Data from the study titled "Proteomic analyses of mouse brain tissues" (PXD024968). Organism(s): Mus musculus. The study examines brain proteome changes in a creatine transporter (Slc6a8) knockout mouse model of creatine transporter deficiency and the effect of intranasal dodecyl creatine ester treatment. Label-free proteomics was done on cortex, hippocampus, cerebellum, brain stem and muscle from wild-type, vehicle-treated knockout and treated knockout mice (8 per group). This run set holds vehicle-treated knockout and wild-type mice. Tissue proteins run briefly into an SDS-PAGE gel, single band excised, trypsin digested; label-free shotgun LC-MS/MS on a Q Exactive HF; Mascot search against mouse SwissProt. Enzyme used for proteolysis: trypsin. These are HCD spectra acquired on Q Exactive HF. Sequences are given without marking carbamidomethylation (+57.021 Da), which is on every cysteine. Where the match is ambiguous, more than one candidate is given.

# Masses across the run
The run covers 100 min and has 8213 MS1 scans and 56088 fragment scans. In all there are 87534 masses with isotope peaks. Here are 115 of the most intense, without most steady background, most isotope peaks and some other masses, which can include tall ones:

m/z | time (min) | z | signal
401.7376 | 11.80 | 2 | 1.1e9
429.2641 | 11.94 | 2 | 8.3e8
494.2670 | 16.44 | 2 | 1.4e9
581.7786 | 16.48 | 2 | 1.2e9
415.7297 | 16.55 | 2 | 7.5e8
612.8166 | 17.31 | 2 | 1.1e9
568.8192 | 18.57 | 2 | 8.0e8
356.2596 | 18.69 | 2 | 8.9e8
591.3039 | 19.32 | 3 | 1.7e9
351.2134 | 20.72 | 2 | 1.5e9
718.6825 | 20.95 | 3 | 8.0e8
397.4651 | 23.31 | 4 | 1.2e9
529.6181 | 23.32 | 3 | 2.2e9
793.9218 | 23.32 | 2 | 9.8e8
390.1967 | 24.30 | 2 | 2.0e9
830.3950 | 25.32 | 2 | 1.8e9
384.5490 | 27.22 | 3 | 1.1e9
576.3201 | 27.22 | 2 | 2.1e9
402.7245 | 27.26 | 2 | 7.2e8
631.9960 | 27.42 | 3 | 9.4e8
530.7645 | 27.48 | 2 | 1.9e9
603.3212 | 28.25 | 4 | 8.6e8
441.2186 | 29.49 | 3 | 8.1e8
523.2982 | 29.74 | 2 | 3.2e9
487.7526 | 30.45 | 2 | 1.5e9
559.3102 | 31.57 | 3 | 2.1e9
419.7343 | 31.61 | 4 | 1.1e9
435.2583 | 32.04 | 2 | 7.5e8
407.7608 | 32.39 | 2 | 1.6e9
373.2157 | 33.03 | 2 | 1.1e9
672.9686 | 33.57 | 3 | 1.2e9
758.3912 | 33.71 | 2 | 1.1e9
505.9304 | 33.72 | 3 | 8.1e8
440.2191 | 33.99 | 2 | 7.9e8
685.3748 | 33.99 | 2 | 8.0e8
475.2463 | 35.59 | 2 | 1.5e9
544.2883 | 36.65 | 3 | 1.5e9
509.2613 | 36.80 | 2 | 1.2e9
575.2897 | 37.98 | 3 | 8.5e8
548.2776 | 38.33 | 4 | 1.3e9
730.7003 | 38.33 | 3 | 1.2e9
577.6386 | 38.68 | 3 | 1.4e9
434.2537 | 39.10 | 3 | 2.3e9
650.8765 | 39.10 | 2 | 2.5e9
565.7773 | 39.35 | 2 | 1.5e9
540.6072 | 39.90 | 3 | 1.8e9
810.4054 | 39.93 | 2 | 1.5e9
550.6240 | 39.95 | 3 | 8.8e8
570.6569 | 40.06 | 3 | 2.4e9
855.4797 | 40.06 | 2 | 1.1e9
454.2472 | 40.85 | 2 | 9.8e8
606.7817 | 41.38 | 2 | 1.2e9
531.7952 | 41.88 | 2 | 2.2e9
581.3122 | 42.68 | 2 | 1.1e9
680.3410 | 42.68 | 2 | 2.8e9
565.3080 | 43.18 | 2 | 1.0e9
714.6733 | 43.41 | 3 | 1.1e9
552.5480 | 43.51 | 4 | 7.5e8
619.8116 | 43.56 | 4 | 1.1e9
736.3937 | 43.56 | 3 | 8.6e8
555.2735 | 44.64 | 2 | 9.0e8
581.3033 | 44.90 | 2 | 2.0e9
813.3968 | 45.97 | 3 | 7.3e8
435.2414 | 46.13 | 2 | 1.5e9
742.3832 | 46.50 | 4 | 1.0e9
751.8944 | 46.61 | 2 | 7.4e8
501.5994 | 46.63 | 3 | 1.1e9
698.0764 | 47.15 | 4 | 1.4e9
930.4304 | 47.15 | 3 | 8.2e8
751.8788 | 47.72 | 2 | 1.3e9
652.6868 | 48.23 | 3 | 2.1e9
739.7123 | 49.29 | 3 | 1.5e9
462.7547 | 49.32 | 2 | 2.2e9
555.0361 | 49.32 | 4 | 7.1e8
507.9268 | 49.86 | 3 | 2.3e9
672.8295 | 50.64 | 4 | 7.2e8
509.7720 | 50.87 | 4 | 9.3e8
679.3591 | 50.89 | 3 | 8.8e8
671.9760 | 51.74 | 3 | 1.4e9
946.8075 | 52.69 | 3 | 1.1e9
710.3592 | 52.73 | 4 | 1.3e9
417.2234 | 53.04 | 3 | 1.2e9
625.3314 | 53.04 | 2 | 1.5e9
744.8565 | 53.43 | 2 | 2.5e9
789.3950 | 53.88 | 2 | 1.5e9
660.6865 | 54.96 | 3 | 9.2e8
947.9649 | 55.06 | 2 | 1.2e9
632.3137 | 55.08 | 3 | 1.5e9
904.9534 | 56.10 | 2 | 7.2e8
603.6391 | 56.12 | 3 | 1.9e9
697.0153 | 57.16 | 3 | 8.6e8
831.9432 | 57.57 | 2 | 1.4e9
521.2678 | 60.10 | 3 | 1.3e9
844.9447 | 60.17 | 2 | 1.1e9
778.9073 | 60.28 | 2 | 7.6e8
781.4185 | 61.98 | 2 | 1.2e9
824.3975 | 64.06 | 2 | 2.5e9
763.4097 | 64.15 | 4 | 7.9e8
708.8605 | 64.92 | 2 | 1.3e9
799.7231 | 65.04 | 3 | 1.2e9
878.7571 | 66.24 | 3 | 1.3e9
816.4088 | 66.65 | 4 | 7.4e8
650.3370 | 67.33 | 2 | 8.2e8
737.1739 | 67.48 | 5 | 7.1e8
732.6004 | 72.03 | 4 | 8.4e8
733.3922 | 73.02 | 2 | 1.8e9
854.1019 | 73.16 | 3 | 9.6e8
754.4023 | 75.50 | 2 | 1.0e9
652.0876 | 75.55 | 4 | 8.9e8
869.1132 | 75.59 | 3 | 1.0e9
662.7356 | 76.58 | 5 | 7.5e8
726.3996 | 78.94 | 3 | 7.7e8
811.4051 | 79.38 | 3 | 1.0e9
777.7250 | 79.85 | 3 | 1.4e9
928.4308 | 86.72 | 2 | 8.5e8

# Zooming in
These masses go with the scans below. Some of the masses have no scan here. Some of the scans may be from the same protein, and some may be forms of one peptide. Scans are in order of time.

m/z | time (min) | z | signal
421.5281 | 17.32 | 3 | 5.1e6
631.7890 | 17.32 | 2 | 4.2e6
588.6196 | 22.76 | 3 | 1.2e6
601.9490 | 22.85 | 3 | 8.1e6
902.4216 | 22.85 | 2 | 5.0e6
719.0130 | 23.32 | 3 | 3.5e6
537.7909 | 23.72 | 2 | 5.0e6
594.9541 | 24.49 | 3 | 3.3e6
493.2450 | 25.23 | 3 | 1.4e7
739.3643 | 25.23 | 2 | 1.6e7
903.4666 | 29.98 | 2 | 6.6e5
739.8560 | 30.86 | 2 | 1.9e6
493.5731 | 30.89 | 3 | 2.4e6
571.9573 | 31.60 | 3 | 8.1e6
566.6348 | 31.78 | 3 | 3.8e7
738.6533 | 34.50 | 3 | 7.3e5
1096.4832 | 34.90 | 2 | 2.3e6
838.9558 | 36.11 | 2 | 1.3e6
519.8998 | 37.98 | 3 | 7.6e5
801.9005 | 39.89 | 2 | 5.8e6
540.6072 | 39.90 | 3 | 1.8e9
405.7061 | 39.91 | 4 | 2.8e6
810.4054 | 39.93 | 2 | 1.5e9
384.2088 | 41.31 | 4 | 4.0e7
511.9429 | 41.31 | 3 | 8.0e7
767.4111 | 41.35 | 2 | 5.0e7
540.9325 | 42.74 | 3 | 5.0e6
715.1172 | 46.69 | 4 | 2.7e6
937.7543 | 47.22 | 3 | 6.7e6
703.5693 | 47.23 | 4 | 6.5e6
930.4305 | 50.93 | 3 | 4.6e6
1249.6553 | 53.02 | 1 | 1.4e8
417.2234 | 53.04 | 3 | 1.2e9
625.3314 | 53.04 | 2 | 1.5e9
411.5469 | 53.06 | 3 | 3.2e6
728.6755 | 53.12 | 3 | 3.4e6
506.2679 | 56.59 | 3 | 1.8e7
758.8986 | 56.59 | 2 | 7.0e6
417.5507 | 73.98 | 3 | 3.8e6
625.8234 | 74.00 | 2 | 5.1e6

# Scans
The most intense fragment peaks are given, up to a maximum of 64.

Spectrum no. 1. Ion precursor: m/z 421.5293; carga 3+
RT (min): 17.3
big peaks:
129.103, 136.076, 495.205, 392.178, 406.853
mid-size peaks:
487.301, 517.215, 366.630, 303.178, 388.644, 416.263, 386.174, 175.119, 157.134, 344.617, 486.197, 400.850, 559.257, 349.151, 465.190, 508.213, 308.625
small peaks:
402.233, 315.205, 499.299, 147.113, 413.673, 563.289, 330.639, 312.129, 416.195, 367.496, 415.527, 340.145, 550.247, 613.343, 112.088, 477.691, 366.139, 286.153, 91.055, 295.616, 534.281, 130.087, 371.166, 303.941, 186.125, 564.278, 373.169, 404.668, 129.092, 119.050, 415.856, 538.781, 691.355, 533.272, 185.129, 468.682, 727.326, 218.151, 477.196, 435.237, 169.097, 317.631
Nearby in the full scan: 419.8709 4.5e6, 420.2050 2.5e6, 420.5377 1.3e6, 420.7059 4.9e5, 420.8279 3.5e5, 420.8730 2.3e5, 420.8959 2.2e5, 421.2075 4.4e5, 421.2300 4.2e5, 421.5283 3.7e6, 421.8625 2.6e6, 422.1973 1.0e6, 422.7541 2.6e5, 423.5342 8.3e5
Fragment ions:
175.119	y1 +R
303.178	y2 +Q
416.263	y3 +I
487.301	y4 +A
371.166	y6++ +TD(k)
517.215	y8++ +YE
388.644	b6++
286.153	y2-NH3
312.129	y5-NH3++
508.213	y8-H2O++
415.527	prec-H2O+++
415.856	prec-NH3+++
112.088	imm. R-NH3
136.076	imm. Y
Possible identities: {"TKYETDAIQR with a potassium ion in place of a proton (+37.956 Da); the site is not settled": 0.90}

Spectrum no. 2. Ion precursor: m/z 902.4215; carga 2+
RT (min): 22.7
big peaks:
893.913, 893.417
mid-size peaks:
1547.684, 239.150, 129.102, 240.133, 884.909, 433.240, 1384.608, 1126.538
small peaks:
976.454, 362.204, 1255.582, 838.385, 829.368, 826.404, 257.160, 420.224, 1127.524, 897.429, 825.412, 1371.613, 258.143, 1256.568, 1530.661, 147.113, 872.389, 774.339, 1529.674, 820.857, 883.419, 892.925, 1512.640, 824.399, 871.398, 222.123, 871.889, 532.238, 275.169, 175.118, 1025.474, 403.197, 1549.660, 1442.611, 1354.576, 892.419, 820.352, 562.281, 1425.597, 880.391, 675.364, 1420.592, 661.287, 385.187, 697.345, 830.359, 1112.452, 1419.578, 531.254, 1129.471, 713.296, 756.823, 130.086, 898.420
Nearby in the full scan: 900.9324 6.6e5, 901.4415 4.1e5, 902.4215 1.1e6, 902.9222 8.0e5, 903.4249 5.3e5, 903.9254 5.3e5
Fragment ions:
147.113	y1 +K
275.169	y2 +Q
362.204	y3 +S
433.240	y4 +A
562.281	y5 +E
675.364	y6 +L
826.404	y7 +E(na)
897.429	y8 +A
1025.474	y9 +Q
1126.538	y10 +T
1255.582	y11 +E
1384.608	y12 +E
1547.684	y13 +Y
774.339	y13++
838.385	y14++ +K
257.160	b2 +QK
420.224	b3 +Y
1129.471	b9
1371.613	b11 +LE
1529.674	b13 +AS
829.368	b14++ +Q
129.102	y1-H2O
130.086	y1-NH3
258.143	y2-NH3
880.391	y8-NH3
1530.661	y13-NH3
239.150	b2-H2O
240.133	b2-NH3
403.197	b3-NH3
531.254	b4-H2O
532.238	b4-NH3
661.287	b5-NH3
1112.452	b9-NH3
1354.576	b11-NH3
1425.597	b12-NH3
1512.640	b13-NH3
756.823	b13-NH3++
820.352	b14-H2O++
820.857	b14-NH3++
893.417	prec-H2O++
893.913	prec-NH3++
Possible identities: {"QKYEETQAELEASQK, carrying a sodium ion in place of a proton (+21.982 Da) at an undetermined site": 0.90}

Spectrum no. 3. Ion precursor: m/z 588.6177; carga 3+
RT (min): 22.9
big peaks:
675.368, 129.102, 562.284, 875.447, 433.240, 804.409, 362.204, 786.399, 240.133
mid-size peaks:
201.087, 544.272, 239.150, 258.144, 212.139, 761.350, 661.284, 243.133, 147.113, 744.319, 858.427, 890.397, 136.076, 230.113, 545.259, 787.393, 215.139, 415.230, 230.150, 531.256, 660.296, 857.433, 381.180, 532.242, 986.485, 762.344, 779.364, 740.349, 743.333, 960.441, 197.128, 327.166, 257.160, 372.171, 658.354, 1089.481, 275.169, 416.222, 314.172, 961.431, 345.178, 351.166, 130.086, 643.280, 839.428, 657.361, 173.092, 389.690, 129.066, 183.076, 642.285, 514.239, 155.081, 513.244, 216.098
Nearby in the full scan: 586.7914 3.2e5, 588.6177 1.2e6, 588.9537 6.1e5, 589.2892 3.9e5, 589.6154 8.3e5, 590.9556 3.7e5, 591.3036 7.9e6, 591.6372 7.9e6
Relative to scan 2, the neutral mass is about 40.00 Da lighter. Shared peaks include that scan's b2, y1, y2, y3, y4, y5 and y6. Moved by the same mass: that scan's b9 to 1089.481.
Fragment ions:
147.113	y1 +K
275.169	y2 +Q
362.204	y3 +S
433.240	y4 +A
562.284	y5 +E
675.368	y6 +L
804.409	y7 +E
875.447	y8 +A
257.160	b2 +QK
531.256	b4 +YE(-h2o)
660.296	b5 +E
761.350	b6 +T
381.180	b6++
960.441	b8 +QA
1089.481	b9 +E
129.102	y1-H2O
130.086	y1-NH3
258.144	y2-NH3
345.178	y3-NH3
173.092	y3-NH3++
415.230	y4-H2O
544.272	y5-H2O
545.259	y5-NH3
657.361	y6-H2O
786.399	y7-H2O
857.433	y8-H2O
858.427	y8-NH3
986.485	y9-NH3
239.150	b2-H2O
240.133	b2-NH3
513.244	b4-H2O
642.285	b5-H2O
743.333	b6-H2O
744.319	b6-NH3
372.171	b6-H2O++
183.076	internal-AE-H2O
201.087	internal-AE
215.139	internal-EL-CO
216.098	internal-SQ
230.113	internal-TQ
243.133	internal-EL
314.172	internal-AEL
532.242	internal-KYE(-h2o)E
136.076	imm. Y
Possible identities: {"QKYE(-h2o)ETQAELEASQK": 0.55, "QKYEE(-h2o)TQAELEASQK": 0.20, "QKYEET(-h2o)QAELEASQK": 0.10}
These differ only in where the modification sits.

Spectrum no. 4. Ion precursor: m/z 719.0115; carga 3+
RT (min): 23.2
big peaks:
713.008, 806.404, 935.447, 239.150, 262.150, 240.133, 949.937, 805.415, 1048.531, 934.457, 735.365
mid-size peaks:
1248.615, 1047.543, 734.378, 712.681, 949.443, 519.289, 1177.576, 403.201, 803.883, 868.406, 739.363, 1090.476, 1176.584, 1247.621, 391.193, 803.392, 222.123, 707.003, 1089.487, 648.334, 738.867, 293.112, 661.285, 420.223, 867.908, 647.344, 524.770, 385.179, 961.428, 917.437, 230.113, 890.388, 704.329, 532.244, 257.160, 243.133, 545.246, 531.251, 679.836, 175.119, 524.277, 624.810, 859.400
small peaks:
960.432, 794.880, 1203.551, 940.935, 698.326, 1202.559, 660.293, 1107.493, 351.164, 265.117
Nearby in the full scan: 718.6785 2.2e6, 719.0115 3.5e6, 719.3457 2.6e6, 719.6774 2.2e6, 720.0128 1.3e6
Against scan 2, the neutral mass is about 351.18 Da heavier. Recurring here: that scan's b2 and b3. Moved by the same mass, divided by the ion's charge: that scan's y7 to 1177.576 (y10 here), y8 to 1248.615 (y11 here), y13++ to 949.937 (y16++ here).
Fragment ions:
175.119	y1 +R
262.150	y2 +S
391.193	y3 +E
519.289	y4 +K
648.334	y5 +Q(deam)
735.365	y6 +S
806.404	y7 +A
935.447	y8 +E
1048.531	y9 +L
524.770	y9++
1177.576	y10 +E
1248.615	y11 +A
624.810	y11++
739.363	y13++ +TQ
803.883	y14++ +E
868.406	y15++ +E
949.937	y16++ +Y
257.160	b2 +QK
420.223	b3 +Y
1107.493	b9
917.437	y8-H2O
679.836	y12-H2O++
794.880	y14-H2O++
859.400	y15-H2O++
940.935	y16-H2O++
239.150	b2-H2O
240.133	b2-NH3
403.201	b3-NH3
532.244	b4-NH3
660.293	b5-H2O
661.285	b5-NH3
890.388	b7-NH3
961.428	b8-NH3
1089.487	b9-H2O
1090.476	b9-NH3
545.246	b9-H2O++
1203.551	b10-NH3
713.008	prec-H2O+++
230.113	internal-TQ
243.133	internal-EL
265.117	internal-YE-CO
293.112	internal-YE
Possible identities: {"QKYEETQAELEASQ(deam)KESR": 0.98}

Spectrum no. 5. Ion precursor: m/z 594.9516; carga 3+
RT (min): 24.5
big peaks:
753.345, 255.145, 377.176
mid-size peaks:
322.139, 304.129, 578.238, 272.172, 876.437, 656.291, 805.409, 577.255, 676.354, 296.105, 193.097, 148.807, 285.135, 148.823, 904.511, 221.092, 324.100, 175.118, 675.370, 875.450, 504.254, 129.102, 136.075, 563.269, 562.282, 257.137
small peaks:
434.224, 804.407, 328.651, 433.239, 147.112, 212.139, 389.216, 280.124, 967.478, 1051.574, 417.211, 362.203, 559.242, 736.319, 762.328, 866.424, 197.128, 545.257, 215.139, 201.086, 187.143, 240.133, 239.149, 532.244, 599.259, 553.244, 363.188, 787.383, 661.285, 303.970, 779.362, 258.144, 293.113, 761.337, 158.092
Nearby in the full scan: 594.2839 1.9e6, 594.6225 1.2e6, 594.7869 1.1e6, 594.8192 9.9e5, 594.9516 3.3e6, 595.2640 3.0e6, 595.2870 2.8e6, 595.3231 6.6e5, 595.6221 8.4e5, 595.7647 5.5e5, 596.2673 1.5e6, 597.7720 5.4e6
Against scan 4, the neutral mass is about 372.18 Da lighter. Moved by the same mass: that scan's y4 to 147.112 (y1 here), y6 to 363.188 (y3 here), y7 to 434.224 (y4 here), y8 to 563.269 (y5 here), y9 to 676.354 (y6 here).
Fragment ions:
147.112	y1 +K
363.188	y3 +SQ(deam)
434.224	y4 +A
563.269	y5 +E
676.354	y6 +L
805.409	y7 +E
876.437	y8 +A
779.362	b6
129.102	y1-H2O
258.144	y2-H2O
545.257	y5-H2O
787.383	y7-H2O
239.149	b2-H2O
240.133	b2-NH3
532.244	b4-NH3
661.285	b5-NH3
762.328	b6-NH3
136.075	imm. Y
Possible identities: {"QKYEETQAELEASQ(deam)K": 0.95}

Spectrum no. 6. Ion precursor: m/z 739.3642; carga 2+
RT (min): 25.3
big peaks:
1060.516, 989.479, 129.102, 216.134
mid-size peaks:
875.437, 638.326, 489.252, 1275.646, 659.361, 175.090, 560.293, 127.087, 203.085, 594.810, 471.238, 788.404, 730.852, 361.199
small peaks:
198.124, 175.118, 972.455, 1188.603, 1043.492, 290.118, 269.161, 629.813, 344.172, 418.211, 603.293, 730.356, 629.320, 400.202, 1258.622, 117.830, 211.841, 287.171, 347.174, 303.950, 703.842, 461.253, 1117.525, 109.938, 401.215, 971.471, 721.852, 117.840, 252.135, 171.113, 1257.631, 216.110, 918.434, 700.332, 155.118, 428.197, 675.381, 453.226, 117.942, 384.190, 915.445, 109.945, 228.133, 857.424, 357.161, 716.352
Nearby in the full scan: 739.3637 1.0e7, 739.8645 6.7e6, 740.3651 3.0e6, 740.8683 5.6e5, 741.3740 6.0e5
Fragment ions:
175.118	y1 +R
361.199	y2 +W
560.293	y4 +AQ
659.361	y5 +V
788.404	y6 +E
875.437	y7 +S
1060.516	y9 +AN
1188.603	y10 +K
594.810	y10++
1275.646	y11 +S
638.326	y11++
703.842	y12++ +M
203.085	b2 +AM
290.118	b3 +S
418.211	b4 +K
489.252	b5 +A
603.293	b6 +N
918.434	b9 +SEV
989.479	b10 +A
1117.525	b11 +Q
344.172	y2-NH3
857.424	y7-H2O
1043.492	y9-NH3
1257.631	y11-H2O
1258.622	y11-NH3
629.320	y11-H2O++
629.813	y11-NH3++
400.202	b4-H2O
471.238	b5-H2O
971.471	b10-H2O
972.455	b10-NH3
175.090	a2
461.253	a5
730.356	prec-H2O++
730.852	prec-NH3++
171.113	internal-VA
198.124	internal-SK-H2O
216.134	internal-SK
269.161	internal-SKA-H2O
287.171	internal-SKA
347.174	internal-MSK
401.215	internal-SKAN
Possible identities: {"AMSKANSEVAQWR": 0.99}

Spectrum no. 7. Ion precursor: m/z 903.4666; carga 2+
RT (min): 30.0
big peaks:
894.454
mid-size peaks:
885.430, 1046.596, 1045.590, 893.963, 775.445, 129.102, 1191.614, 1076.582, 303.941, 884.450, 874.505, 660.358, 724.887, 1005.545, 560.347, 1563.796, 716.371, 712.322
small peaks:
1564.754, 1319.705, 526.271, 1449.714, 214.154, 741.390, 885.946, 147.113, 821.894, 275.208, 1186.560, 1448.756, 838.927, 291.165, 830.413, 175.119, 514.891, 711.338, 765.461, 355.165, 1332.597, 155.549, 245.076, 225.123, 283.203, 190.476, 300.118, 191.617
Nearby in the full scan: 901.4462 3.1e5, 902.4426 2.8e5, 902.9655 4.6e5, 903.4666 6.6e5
Fragment ions:
147.113	y1 +K
560.347	y5
775.445	y7 +SQ
874.505	y8 +V
1005.545	y9 +M
1076.582	y10 +A
1191.614	y11 +D
1319.705	y12 +K
660.358	y12++
1448.756	y13 +E
724.887	y13++
1563.796	y14 +D
838.927	y15++ +L
129.102	y1-H2O
716.371	y13-NH3++
830.413	y15-NH3++
225.123	b2-NH3
711.338	b6-H2O
712.322	b6-NH3
214.154	a2
893.963	prec-H2O++
894.454	prec-NH3++
245.076	internal-DE
Possible identities: {"QLDEKDAMVSQLSRGK selected as M+1": 0.99}

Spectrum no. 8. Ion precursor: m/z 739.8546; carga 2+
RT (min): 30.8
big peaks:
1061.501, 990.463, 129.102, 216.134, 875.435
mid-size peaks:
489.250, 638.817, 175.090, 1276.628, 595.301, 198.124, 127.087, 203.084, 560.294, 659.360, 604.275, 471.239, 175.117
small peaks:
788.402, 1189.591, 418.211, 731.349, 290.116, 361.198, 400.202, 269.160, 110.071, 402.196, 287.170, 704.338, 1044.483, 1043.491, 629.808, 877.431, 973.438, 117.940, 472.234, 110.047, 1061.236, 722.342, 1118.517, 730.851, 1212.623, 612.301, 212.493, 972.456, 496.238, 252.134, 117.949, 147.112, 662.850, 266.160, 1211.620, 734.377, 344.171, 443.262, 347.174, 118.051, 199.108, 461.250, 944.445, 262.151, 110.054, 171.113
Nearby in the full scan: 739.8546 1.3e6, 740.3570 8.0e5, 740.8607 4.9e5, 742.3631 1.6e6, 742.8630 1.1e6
Relative to scan 6, the neutral mass is about 0.98 Da heavier. The peaks in common include scan 6's b4, b5, y1, y2, y4, y5, y6 and y7. Shifted by that mass: scan 6's b6 to 604.275, b10 to 990.463, b11 to 1118.517, y9 to 1061.501, y10 to 1189.591.
Fragment ions:
175.117	y1 +R
361.198	y2 +W
560.294	y4 +AQ
659.360	y5 +V
788.402	y6 +E
875.435	y7 +S
1061.501	y9 +AN(deam)
1189.591	y10 +K
595.301	y10++
1276.628	y11 +S
638.817	y11++
704.338	y12++ +M
203.084	b2 +AM
290.116	b3 +S
418.211	b4 +K
489.250	b5 +A
604.275	b6 +N(deam)
990.463	b10
1118.517	b11 +Q
344.171	y2-NH3
472.234	y3-NH3
1043.491	y9-H2O
1044.483	y9-NH3
629.808	y11-H2O++
400.202	b4-H2O
471.239	b5-H2O
973.438	b10-NH3
175.090	a2
461.250	a5
730.851	prec-H2O++
731.349	prec-NH3++
171.113	internal-VA
198.124	internal-SK-H2O
216.134	internal-SK
269.160	internal-SKA-H2O
287.170	internal-SKA
347.174	internal-MSK
402.196	internal-SKAN(deam)
Possible identities: {"AMSKAN(deam)SEVAQWR": 0.99}

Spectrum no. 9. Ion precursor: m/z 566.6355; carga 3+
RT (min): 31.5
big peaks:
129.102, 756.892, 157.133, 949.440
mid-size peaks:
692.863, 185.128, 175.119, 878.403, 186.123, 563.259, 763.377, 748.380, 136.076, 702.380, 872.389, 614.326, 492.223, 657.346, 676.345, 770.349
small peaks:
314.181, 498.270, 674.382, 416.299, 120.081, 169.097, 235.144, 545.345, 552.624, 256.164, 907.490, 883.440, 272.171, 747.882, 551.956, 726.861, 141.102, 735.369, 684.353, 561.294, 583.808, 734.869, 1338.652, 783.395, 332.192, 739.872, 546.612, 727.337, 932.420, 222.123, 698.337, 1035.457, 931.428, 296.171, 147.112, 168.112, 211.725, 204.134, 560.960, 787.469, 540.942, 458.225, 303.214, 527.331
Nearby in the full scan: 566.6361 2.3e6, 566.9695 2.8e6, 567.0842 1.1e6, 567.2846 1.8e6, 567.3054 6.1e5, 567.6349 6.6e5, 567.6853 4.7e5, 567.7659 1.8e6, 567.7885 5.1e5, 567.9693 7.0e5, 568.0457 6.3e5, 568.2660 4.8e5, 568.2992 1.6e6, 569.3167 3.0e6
Fragment ions: no assignments
Possible identities: unidentified

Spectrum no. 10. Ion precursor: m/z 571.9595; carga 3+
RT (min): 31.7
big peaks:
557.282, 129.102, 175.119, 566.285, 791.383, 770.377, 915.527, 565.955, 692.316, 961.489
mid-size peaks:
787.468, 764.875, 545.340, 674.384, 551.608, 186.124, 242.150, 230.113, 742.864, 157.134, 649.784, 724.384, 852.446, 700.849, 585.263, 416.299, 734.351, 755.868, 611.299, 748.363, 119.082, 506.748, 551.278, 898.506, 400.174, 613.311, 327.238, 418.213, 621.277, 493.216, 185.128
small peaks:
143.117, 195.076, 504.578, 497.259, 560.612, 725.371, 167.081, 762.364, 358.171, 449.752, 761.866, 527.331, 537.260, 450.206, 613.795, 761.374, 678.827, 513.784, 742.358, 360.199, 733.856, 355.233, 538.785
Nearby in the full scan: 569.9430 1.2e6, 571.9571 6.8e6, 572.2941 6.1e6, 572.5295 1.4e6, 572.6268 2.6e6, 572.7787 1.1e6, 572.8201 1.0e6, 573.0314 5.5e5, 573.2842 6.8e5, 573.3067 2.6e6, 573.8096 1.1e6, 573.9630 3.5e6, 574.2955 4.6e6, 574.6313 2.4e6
Fragment ions: no assignments
Possible identities: no peptide assigned

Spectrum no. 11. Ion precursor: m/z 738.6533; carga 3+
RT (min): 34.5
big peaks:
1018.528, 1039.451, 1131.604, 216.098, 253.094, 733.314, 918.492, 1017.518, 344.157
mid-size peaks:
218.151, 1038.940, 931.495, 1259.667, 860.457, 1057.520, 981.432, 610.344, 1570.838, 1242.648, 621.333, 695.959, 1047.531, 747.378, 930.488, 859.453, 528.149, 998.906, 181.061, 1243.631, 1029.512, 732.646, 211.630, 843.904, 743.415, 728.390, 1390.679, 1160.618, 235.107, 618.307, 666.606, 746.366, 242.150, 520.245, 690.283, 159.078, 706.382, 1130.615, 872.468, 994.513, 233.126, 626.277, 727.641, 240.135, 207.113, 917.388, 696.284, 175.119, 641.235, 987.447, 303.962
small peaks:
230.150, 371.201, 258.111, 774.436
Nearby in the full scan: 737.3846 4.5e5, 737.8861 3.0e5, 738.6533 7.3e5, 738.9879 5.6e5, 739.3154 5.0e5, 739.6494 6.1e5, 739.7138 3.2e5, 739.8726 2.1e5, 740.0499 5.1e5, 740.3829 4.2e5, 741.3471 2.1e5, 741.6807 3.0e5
Fragment ions:
218.151	y2 +AK
626.277	y5 +E(na)QE
843.904	y13++
981.432	y15++ +CD
1038.940	y16++ +D
253.094	b2 +HD
528.149	b4 +CD
641.235	b5 +L
1039.451	b8 +LRE
998.906	b15++
732.646	prec-H2O+++
Possible identities: {"HDCDLLREQYEEEQEAK plus a sodium ion in place of a proton (+21.982 Da), site not determined": 0.40}

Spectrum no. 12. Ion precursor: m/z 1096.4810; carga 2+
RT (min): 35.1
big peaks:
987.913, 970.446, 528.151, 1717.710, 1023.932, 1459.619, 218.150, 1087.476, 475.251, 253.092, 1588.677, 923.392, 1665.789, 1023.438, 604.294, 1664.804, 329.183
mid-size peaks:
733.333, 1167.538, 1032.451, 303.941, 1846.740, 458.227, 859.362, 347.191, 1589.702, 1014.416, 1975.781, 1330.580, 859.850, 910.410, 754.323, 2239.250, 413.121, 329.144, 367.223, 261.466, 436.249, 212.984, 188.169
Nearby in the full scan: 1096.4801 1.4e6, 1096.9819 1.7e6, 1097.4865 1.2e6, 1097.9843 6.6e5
Fragment ions:
218.150	y2 +AK
347.191	y3 +E
475.251	y4 +Q
604.294	y5 +E
733.333	y6 +E
1664.804	y13
970.446	y15++ +CD
253.092	b2 +HD
413.121	b3 +C
528.151	b4 +D
754.323	b6 +LL
910.410	b7 +R
1167.538	b9 +EQ
1330.580	b10 +Y
1459.619	b11 +E
1588.677	b12 +E
1717.710	b13 +E
859.362	b13++
923.392	b14++ +Q
987.913	b15++ +E
1023.438	b16++ +A
329.183	y3-H2O
458.227	y4-NH3
1014.416	b16-H2O++
1087.476	prec-H2O++
329.144	internal-QEA
1023.932	b16++ 13C
Possible identities: {"HDCDLLREQYEEEQEAK": 0.99}

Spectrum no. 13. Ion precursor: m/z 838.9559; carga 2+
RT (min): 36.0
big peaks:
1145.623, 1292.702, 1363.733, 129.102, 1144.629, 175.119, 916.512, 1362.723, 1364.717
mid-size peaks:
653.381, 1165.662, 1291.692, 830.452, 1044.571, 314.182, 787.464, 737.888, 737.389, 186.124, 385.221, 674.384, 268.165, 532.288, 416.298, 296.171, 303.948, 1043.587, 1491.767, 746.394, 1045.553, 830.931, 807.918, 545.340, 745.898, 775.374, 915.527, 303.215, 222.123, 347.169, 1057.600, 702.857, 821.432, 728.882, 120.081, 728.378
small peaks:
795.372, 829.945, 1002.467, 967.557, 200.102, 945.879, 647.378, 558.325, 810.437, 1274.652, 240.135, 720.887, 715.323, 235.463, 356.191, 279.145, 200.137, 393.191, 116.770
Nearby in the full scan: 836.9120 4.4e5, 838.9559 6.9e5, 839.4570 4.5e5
Fragment ions:
175.119	y1 +R
303.215	y2 +K
416.298	y3 +L
545.340	y4 +E
674.384	y5 +E
787.464	y6 +I
916.512	y7 +Q(deam)
1044.571	y8 +Q
1145.623	y9 +T
1292.702	y10 +F
1363.733	y11 +A
1491.767	y12 +Q
746.394	y12++
810.437	y13++ +K
186.124	b2 +GK
314.182	b3 +Q
385.221	b4 +A
532.288	b5 +F
737.389	y12-H2O++
737.888	y12-NH3++
296.171	b3-H2O
829.945	prec-H2O++
200.102	internal-QA
347.169	internal-QAF
120.081	imm. F
Possible identities: {"GKQAFTQQ(deam)IEELKR": 0.50, "GKQAFTQ(deam)QIEELKR": 0.40, "GKQAFTQQIEELKR selected as M+1": 0.10}

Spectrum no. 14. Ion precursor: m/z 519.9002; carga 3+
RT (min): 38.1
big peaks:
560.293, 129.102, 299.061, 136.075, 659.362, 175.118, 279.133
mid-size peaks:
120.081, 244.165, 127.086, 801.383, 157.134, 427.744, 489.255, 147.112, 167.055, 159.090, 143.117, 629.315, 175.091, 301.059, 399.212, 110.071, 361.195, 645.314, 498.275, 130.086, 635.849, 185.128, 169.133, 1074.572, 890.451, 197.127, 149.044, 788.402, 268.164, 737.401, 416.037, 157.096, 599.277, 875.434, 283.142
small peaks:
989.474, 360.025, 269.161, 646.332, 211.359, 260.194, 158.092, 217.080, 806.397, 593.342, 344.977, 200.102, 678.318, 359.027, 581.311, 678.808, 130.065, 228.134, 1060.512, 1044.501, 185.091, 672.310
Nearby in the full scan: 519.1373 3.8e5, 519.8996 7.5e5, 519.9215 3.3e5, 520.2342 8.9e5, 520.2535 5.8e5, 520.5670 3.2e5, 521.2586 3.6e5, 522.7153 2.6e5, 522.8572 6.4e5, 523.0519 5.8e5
Relative to scan 6, this peptide measures about 79.96 Da heavier. Shared peaks include scan 6's y1, y2, y4, y5, y6, y7 and y9.
Fragment ions:
175.118	y1 +R
361.195	y2 +W
489.255	y3 +Q
560.293	y4 +A
659.362	y5 +V
788.402	y6 +E
875.434	y7 +S
989.474	y8 +N
1060.512	y9 +A
158.092	y1-NH3
629.315	y11-H3PO4++
672.310	b7-H3PO4
175.091	a2
159.090	imm. W
Possible identities: {"AMS(ph)KANSEVAQWR": 0.98}

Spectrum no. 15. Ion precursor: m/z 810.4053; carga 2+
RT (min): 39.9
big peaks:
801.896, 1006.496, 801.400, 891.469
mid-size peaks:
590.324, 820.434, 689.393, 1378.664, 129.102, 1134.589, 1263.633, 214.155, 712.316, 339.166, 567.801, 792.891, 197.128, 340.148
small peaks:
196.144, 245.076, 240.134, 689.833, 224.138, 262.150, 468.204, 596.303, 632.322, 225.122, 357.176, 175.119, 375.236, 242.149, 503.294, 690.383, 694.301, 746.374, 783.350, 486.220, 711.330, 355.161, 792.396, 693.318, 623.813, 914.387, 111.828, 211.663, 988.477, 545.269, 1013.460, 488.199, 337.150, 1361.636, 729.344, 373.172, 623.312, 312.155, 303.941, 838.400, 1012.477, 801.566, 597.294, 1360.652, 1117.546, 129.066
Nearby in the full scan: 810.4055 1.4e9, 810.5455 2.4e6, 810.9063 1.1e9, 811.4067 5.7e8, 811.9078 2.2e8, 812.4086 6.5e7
Fragment ions:
175.119	y1 +R
262.150	y2 +S
375.236	y3 +L
503.294	y4 +Q
590.324	y5 +S
689.393	y6 +V
820.434	y7 +M
891.469	y8 +A
1006.496	y9 +D
1134.589	y10 +K
567.801	y10++
1263.633	y11 +E
632.322	y11++
1378.664	y12 +D
689.833	y12++
746.374	y13++ +L
242.149	b2 +QL
357.176	b3 +D
486.220	b4 +E
729.344	b6 +KD
988.477	y9-H2O
623.312	y11-H2O++
623.813	y11-NH3++
1360.652	y12-H2O
1361.636	y12-NH3
224.138	b2-H2O
225.122	b2-NH3
339.166	b3-H2O
340.148	b3-NH3
468.204	b4-H2O
596.303	b5-H2O
597.294	b5-NH3
711.330	b6-H2O
712.316	b6-NH3
783.350	b7-NH3
914.387	b8-NH3
1012.477	b9-H2O
1013.460	b9-NH3
214.155	a2
801.400	prec-H2O++
801.896	prec-NH3++
245.076	internal-DE
355.161	internal-DEK-H2O
373.172	internal-DEK
488.199	internal-DEKD
Possible identities: {"QLDEKDAMVSQLSR": 0.99}

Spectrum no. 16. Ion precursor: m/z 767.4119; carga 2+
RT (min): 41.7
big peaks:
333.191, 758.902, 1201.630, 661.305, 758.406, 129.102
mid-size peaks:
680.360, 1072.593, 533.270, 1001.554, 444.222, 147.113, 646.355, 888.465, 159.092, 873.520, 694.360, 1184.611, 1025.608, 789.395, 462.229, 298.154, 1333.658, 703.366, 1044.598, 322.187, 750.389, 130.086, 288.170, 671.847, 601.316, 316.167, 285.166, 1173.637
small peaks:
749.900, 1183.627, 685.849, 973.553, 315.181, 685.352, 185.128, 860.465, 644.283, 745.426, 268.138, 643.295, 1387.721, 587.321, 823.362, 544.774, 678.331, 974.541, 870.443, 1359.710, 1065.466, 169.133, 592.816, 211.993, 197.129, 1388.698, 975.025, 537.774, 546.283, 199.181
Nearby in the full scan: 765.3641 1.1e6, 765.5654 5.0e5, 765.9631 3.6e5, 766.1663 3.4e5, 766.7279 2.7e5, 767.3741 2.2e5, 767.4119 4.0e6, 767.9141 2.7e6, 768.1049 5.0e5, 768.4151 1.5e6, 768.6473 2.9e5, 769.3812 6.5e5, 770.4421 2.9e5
Fragment ions:
147.113	y1 +K
333.191	y2 +W
462.229	y3 +E
533.270	y4 +A
646.355	y5 +L
745.426	y6 +V
873.520	y7 +K
285.166	b2 +QR
546.283	b4 +NF
661.305	b5 +D
789.395	b6 +K
888.465	b7 +V
1001.554	b8 +L
1072.593	b9 +A
1201.630	b10 +E
601.316	b10++
1387.721	b11 +W
694.360	b11++
129.102	y1-H2O
130.086	y1-NH3
315.181	y2-H2O
316.167	y2-NH3
444.222	y3-H2O
268.138	b2-NH3
643.295	b5-H2O
644.283	b5-NH3
870.443	b7-H2O
1183.627	b10-H2O
1184.611	b10-NH3
592.816	b10-NH3++
685.352	b11-H2O++
685.849	b11-NH3++
973.553	a8
1044.598	a9
1173.637	a10
1359.710	a11
758.406	prec-H2O++
758.902	prec-NH3++
185.128	internal-LA
159.092	imm. W
Possible identities: {"QRNFDKVLAEWK": 0.99}

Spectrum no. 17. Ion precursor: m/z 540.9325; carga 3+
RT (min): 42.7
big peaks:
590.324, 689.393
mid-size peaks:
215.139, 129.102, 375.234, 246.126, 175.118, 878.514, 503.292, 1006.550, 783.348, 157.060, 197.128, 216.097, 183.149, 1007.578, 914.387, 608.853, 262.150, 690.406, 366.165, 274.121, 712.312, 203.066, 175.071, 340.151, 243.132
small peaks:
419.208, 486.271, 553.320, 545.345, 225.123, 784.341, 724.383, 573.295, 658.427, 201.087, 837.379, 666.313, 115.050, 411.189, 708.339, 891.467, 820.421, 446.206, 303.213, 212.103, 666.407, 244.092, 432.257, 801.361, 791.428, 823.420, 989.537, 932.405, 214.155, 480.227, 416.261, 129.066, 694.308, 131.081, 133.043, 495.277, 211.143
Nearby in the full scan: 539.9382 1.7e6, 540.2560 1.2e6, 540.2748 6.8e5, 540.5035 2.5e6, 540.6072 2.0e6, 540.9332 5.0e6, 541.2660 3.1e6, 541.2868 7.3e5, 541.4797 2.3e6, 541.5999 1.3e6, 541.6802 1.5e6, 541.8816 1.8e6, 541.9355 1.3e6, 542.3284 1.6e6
Relative to scan 15, this peptide measures about 0.98 Da heavier. Recurring here: scan 15's y1, y2, y3, y4, y5, y6 and y8. Shifted by that mass: scan 15's b2 to 243.132.
Fragment ions:
175.118	y1 +R
262.150	y2 +S
375.234	y3 +L
503.292	y4 +Q
590.324	y5 +S
689.393	y6 +V
891.467	y8 +AM
243.132	b2 +Q(deam)L
801.361	b7
932.405	b8 +M
486.271	y4-NH3
573.295	y5-NH3
225.123	b2-H2O
340.151	b3-H2O
712.312	b6-H2O
783.348	b7-H2O
784.341	b7-NH3
914.387	b8-H2O
215.139	a2
216.097	internal-SQ
446.206	internal-KDAM
Possible identities: {"Q(deam)LDEKDAMVSQLSR": 0.90}

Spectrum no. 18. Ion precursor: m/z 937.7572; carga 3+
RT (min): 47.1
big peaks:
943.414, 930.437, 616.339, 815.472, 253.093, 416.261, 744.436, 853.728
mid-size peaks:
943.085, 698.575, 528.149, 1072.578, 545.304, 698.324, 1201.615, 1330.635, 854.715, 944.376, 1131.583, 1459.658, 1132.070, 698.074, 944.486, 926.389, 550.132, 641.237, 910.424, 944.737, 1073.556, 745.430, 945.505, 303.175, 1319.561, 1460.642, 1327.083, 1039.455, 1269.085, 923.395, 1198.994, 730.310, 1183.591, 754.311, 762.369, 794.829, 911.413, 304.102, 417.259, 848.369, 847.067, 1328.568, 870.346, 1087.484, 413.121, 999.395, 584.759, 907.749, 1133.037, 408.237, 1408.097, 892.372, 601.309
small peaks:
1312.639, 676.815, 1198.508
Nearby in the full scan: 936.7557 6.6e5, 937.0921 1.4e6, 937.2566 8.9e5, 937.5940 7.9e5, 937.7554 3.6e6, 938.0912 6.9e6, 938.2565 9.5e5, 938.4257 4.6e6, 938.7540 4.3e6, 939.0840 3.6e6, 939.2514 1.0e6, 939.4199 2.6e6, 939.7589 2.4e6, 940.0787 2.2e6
Against scan 12, this peptide measures about 619.30 Da heavier. The peaks in common include that scan's b2, b3, b4, b6 and b7.
Fragment ions:
303.175	y2 +QR
416.261	y3 +L
545.304	y4 +E
616.339	y5 +A
744.436	y6 +K
815.472	y7 +A
408.237	y7++
1072.578	y9 +QE
1201.615	y10 +E
601.309	y10++
1330.635	y11 +E
853.728	y20+++
253.093	b2 +HD
413.121	b3 +C
528.149	b4 +D
641.237	b5 +L
754.311	b6 +L
910.424	b7 +R
1039.455	b8 +E
870.346	b13++
1198.508	b19++
1183.591	y10-H2O
1312.639	y11-H2O
Possible identities: {"HDCDLLREQYEEEQEAKAELQR plus a sodium ion in place of a proton (+21.982 Da), site not determined": 0.90}

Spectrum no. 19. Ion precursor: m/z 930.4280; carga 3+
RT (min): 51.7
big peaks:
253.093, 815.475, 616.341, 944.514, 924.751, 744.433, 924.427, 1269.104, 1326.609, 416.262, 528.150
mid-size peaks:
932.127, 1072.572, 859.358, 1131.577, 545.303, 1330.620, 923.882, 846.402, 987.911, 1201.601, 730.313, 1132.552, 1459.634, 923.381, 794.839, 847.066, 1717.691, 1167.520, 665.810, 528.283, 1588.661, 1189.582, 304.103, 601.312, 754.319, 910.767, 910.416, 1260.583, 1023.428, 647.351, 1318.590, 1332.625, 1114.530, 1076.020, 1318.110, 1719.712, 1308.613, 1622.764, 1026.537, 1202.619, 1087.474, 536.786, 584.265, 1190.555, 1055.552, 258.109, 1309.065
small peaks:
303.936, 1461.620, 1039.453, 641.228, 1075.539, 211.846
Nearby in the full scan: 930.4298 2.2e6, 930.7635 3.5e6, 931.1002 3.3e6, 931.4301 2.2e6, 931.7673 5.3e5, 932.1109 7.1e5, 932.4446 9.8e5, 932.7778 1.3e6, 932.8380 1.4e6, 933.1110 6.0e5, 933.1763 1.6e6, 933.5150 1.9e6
Against scan 18, this peptide measures about 21.99 Da lighter. Shared peaks include scan 18's y3, y4, y5, y6, y7, y9, y10 and y10++. Moved by the same mass, divided by the ion's charge: that scan's b13++ to 859.358, y20+++ to 846.402.
Fragment ions:
416.262	y3 +LQR
545.303	y4 +E
616.341	y5 +A
744.433	y6 +K
815.475	y7 +A
944.514	y8 +E
1072.572	y9 +Q
536.786	y9++
1201.601	y10 +E
601.312	y10++
1622.764	y13 +YEE
1131.577	y18++
1269.104	y20++ +CD
846.402	y20+++
1326.609	y21++ +D
253.093	b2 +HD
528.150	b4 +CD
641.228	b5 +L
754.319	b6 +L
910.416	b7 +R
1039.453	b8 +E
1167.520	b9 +Q
584.265	b9++
1459.634	b11 +YE
730.313	b11++
1588.661	b12 +E
794.839	b12++
1717.691	b13 +E
859.358	b13++
923.381	b14++ +Q
987.911	b15++ +E
1023.428	b16++ +A
1087.474	b17++ +K
528.283	y4-NH3
1055.552	y9-NH3
1260.583	y20-NH3++
1318.110	y21-NH3++
924.427	prec-H2O+++
924.751	prec-NH3+++
258.109	internal-EQ
923.882	b14++ 13C
Possible identities: {"HDCDLLREQYEEEQEAKAELQR": 0.99}

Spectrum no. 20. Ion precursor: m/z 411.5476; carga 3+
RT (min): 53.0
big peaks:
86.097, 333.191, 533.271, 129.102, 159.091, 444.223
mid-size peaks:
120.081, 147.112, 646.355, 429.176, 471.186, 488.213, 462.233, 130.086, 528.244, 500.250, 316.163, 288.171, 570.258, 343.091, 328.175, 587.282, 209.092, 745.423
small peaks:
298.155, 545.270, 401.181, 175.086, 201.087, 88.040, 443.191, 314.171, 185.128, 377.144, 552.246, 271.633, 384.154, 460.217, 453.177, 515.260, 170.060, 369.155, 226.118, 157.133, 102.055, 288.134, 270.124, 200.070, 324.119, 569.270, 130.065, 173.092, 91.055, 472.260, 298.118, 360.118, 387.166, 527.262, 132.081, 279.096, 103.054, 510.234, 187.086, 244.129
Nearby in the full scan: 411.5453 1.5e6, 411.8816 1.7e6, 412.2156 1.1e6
Against scan 16, the neutral mass is about 301.19 Da lighter. Recurring here: that scan's y1, y2, y3, y4, y5 and y6. Shifted by that mass: that scan's b5 to 360.118 (b3 here), b6 to 488.213 (b4 here), b7 to 587.282 (b5 here).
Fragment ions:
147.112	y1 +K
333.191	y2 +W
462.233	y3 +E
533.271	y4 +A
646.355	y5 +L
745.423	y6 +V
360.118	b3 +N(-nh3)FD
488.213	b4 +K
587.282	b5 +V
129.102	y1-H2O
130.086	y1-NH3
316.163	y2-NH3
444.223	y3-H2O
515.260	y4-H2O
343.091	b3-NH3
471.186	b4-NH3
569.270	b5-H2O
570.258	b5-NH3
460.217	a4
157.133	internal-LA-CO
173.092	internal-AE-CO
185.128	internal-LA
201.087	internal-AE
244.129	internal-DK
314.171	internal-LAE
369.155	internal-AEW-H2O
387.166	internal-AEW
500.250	internal-LAEW
86.097	imm. L/I
88.040	imm. D
102.055	imm. E
120.081	imm. F
159.091	imm. W
Possible identities: {"N(-nh3)FDKVLAEWK": 0.70}

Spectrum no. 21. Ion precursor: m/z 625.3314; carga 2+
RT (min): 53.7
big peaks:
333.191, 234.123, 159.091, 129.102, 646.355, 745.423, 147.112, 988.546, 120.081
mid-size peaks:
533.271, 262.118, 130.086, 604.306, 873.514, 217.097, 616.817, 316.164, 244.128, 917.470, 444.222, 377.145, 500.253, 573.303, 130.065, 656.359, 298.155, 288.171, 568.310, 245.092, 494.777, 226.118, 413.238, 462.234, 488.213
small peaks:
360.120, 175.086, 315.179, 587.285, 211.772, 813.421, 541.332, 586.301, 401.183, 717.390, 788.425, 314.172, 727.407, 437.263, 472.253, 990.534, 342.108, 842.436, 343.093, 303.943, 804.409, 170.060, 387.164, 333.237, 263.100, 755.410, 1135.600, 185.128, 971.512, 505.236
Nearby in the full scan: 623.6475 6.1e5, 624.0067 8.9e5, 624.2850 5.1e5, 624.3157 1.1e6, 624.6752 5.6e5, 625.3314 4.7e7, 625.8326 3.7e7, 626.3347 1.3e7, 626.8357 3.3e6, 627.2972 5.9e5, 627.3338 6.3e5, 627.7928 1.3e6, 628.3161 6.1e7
Relative to scan 16, the neutral mass is about 284.16 Da lighter. Shared peaks include scan 16's y1, y2, y3, y4, y5, y6 and y7. Shifted by that mass: that scan's b4 to 262.118 (b2 here), b5 to 377.145 (b3 here), b6 to 505.236 (b4 here), b7 to 604.306 (b5 here), b8 to 717.390 (b6 here).
Fragment ions:
147.112	y1 +K
333.191	y2 +W
462.234	y3 +E
533.271	y4 +A
646.355	y5 +L
745.423	y6 +V
873.514	y7 +K
437.263	y7++
988.546	y8 +D
494.777	y8++
568.310	y9++ +F
262.118	b2 +NF
377.145	b3 +D
505.236	b4 +K
604.306	b5 +V
717.390	b6 +L
788.425	b7 +A
917.470	b8 +E
129.102	y1-H2O
130.086	y1-NH3
315.179	y2-H2O
316.164	y2-NH3
444.222	y3-H2O
727.407	y6-H2O
971.512	y8-NH3
245.092	b2-NH3
360.120	b3-NH3
488.213	b4-NH3
586.301	b5-H2O
587.285	b5-NH3
234.123	a2
616.817	prec-NH3++
185.128	internal-LA
244.128	internal-DK
263.100	internal-FD
314.172	internal-LAE
387.164	internal-AEW
413.238	internal-VLAE
500.253	internal-LAEW
120.081	imm. F
159.091	imm. W
Possible identities: {"NFDKVLAEWK": 0.99}

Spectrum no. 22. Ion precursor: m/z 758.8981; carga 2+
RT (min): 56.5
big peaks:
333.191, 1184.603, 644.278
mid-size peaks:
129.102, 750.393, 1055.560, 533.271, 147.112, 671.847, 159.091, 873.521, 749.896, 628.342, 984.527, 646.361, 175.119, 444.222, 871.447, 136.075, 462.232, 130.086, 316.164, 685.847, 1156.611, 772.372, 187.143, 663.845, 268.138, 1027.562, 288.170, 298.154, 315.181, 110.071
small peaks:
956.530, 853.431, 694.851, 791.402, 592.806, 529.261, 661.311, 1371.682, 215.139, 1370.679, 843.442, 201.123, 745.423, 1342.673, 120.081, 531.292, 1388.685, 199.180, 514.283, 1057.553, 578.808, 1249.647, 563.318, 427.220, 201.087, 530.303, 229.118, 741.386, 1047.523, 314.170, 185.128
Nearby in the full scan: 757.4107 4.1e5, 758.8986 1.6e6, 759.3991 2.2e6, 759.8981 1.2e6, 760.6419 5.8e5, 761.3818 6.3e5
Relative to scan 16, the neutral mass is about 17.03 Da lighter. The peaks in common include scan 16's y1, y2, y3, y4, y5, y6 and y7. Moved by the same mass: that scan's b2 to 268.138, b5 to 644.278, b6 to 772.372, b7 to 871.447, b8 to 984.527.
Fragment ions:
147.112	y1 +K
333.191	y2 +W
462.232	y3 +E
533.271	y4 +A
646.361	y5 +L
745.423	y6 +V
873.521	y7 +K
1249.647	y10 +NFD
268.138	b2 +(pyro)-QR
644.278	b5 +NFD
772.372	b6 +K
871.447	b7 +V
984.527	b8 +L
1055.560	b9 +A
1184.603	b10 +E
592.806	b10++
1370.679	b11 +W
685.847	b11++
129.102	y1-H2O
130.086	y1-NH3
315.181	y2-H2O
316.164	y2-NH3
444.222	y3-H2O
628.342	y5-H2O
853.431	b7-H2O
427.220	b7-H2O++
843.442	a7
956.530	a8
1027.562	a9
1156.611	a10
749.896	prec-H2O++
750.393	prec-NH3++
185.128	internal-LA
201.087	internal-AE
314.170	internal-LAE
120.081	imm. F
159.091	imm. W
1371.682	b11 13C
Possible identities: {"(pyro)-QRNFDKVLAEWK": 0.99}

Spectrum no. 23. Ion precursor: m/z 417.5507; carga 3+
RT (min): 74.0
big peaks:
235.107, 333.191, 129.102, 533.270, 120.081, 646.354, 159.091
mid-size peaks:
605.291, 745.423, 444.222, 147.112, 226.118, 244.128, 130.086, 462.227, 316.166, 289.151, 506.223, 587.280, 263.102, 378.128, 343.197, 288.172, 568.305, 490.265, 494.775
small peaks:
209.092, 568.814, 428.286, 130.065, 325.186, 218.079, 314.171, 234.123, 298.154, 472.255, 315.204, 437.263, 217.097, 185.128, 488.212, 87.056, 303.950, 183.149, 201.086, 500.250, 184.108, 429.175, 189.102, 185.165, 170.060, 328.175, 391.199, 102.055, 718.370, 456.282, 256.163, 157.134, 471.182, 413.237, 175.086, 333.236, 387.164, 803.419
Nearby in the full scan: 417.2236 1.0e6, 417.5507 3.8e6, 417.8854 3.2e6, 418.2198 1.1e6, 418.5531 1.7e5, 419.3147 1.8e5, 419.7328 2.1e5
Compared with scan 21, the neutral mass is about 0.98 Da heavier. The peaks in common include scan 21's y1, y2, y4, y5, y6, y7++, y8++ and y9++. Shifted by that mass: that scan's b2 to 263.102, b3 to 378.128, b4 to 506.223, b5 to 605.291, b6 to 718.370.
Fragment ions:
147.112	y1 +K
333.191	y2 +W
533.270	y4 +AE
646.354	y5 +L
745.423	y6 +V
437.263	y7++ +K
494.775	y8++ +D
568.305	y9++ +F
263.102	b2 +N(deam)F
378.128	b3 +D
506.223	b4 +K
605.291	b5 +V
718.370	b6 +L
129.102	y1-H2O
130.086	y1-NH3
316.166	y2-NH3
444.222	y3-H2O
488.212	b4-H2O
587.280	b5-H2O
235.107	a2
157.134	internal-LA-CO
185.128	internal-LA
201.086	internal-AE
244.128	internal-DK
314.171	internal-LAE
343.197	internal-DKV
387.164	internal-AEW
391.199	internal-FDK
413.237	internal-VLAE
456.282	internal-DKVL
490.265	internal-FDKV
500.250	internal-LAEW
102.055	imm. E
120.081	imm. F
159.091	imm. W
Possible identities: {"N(deam)FDKVLAEWK": 0.99}

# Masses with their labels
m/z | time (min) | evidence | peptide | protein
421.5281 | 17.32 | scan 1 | TKYETDAIQR and a potassium ion in place of a proton (+37.956 Da), position not fixed by the fragments | Myh4 (or a close relative)
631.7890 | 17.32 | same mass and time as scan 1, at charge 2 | TKYETDAIQR with a potassium ion in place of a proton (+37.956 Da); the site is not settled | Myh4 (or a close relative)
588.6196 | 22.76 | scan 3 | QKYE(-h2o)ETQAELEASQK (site uncertain) | Myh4
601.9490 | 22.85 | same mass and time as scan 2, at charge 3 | QKYEETQAELEASQK plus a sodium ion in place of a proton (+21.982 Da), site not determined | Myh4
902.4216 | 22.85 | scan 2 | QKYEETQAELEASQK, carrying a sodium ion in place of a proton (+21.982 Da) at an undetermined site | Myh4
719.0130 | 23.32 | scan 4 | QKYEETQAELEASQ(deam)KESR | Myh4
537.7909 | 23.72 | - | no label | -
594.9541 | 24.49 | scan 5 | QKYEETQAELEASQ(deam)K | Myh4
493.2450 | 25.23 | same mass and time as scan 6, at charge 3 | AMSKANSEVAQWR | Myh4 (or a close relative)
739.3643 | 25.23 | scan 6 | AMSKANSEVAQWR | Myh4 (or a close relative)
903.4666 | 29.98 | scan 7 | QLDEKDAMVSQLSRGK selected as M+1 | Myh4
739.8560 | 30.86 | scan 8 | AMSKAN(deam)SEVAQWR | Myh4 (or a close relative)
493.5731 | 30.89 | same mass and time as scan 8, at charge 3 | AMSKAN(deam)SEVAQWR | Myh4 (or a close relative)
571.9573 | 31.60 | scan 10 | no label | -
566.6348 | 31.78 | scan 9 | no label | -
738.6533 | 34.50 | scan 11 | HDCDLLREQYEEEQEAK with a sodium ion in place of a proton (+21.982 Da); the site is not settled (only a guess) | Myh4 (or a close relative), if the peptide is right
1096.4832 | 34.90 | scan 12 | HDCDLLREQYEEEQEAK | Myh4 (or a close relative)
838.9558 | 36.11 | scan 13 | GKQAFTQQ(deam)IEELKR (modification uncertain) | Myh4 (or a close relative)
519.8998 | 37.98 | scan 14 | AMS(ph)KANSEVAQWR | Myh4 (or a close relative)
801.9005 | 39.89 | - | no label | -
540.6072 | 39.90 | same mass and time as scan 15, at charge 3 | QLDEKDAMVSQLSR | Myh4
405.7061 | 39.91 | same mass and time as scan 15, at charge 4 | QLDEKDAMVSQLSR | Myh4
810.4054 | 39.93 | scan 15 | QLDEKDAMVSQLSR | Myh4
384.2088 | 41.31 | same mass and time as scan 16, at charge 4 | QRNFDKVLAEWK | Myh4 (or a close relative)
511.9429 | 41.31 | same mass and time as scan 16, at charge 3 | QRNFDKVLAEWK | Myh4 (or a close relative)
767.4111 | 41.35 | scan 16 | QRNFDKVLAEWK | Myh4 (or a close relative)
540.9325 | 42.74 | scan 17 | Q(deam)LDEKDAMVSQLSR | Myh4
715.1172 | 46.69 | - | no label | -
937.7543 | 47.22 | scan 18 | HDCDLLREQYEEEQEAKAELQR + a sodium ion in place of a proton (+21.982 Da) (site open) | Myh4 (or a close relative)
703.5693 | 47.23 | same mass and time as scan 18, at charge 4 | HDCDLLREQYEEEQEAKAELQR + a sodium ion in place of a proton (+21.982 Da) (site open) | Myh4 (or a close relative)
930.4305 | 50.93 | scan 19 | HDCDLLREQYEEEQEAKAELQR | Myh4 (or a close relative)
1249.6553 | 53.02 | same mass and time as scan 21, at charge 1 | NFDKVLAEWK | Myh4 (or a close relative)
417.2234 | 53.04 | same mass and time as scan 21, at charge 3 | NFDKVLAEWK | Myh4 (or a close relative)
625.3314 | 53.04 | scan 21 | NFDKVLAEWK | Myh4 (or a close relative)
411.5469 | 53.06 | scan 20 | N(-nh3)FDKVLAEWK (uncertain) | Myh4 (or a close relative), if the peptide is right
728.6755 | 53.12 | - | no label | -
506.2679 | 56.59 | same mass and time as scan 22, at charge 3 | (pyro)-QRNFDKVLAEWK | Myh4 (or a close relative)
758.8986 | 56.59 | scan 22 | (pyro)-QRNFDKVLAEWK | Myh4 (or a close relative)
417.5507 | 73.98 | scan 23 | N(deam)FDKVLAEWK | Myh4 (or a close relative)
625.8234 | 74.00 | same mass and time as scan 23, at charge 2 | N(deam)FDKVLAEWK | Myh4 (or a close relative)

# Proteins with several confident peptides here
- Scans 1, 2, 3, 4, 5, 6, 7, 8, 12, 13, 14, 15, 16, 17, 18, 19, 21, 22 and 23: 11 peptides of Myosin-4 (Myh4, Q5SX39). These scans cover residues 1294-1321, 1342-1386 and 1450-1479 of its 1939 residues. 7 of the peptides could also come from a close relative. Scans 11 and 20 may belong here too.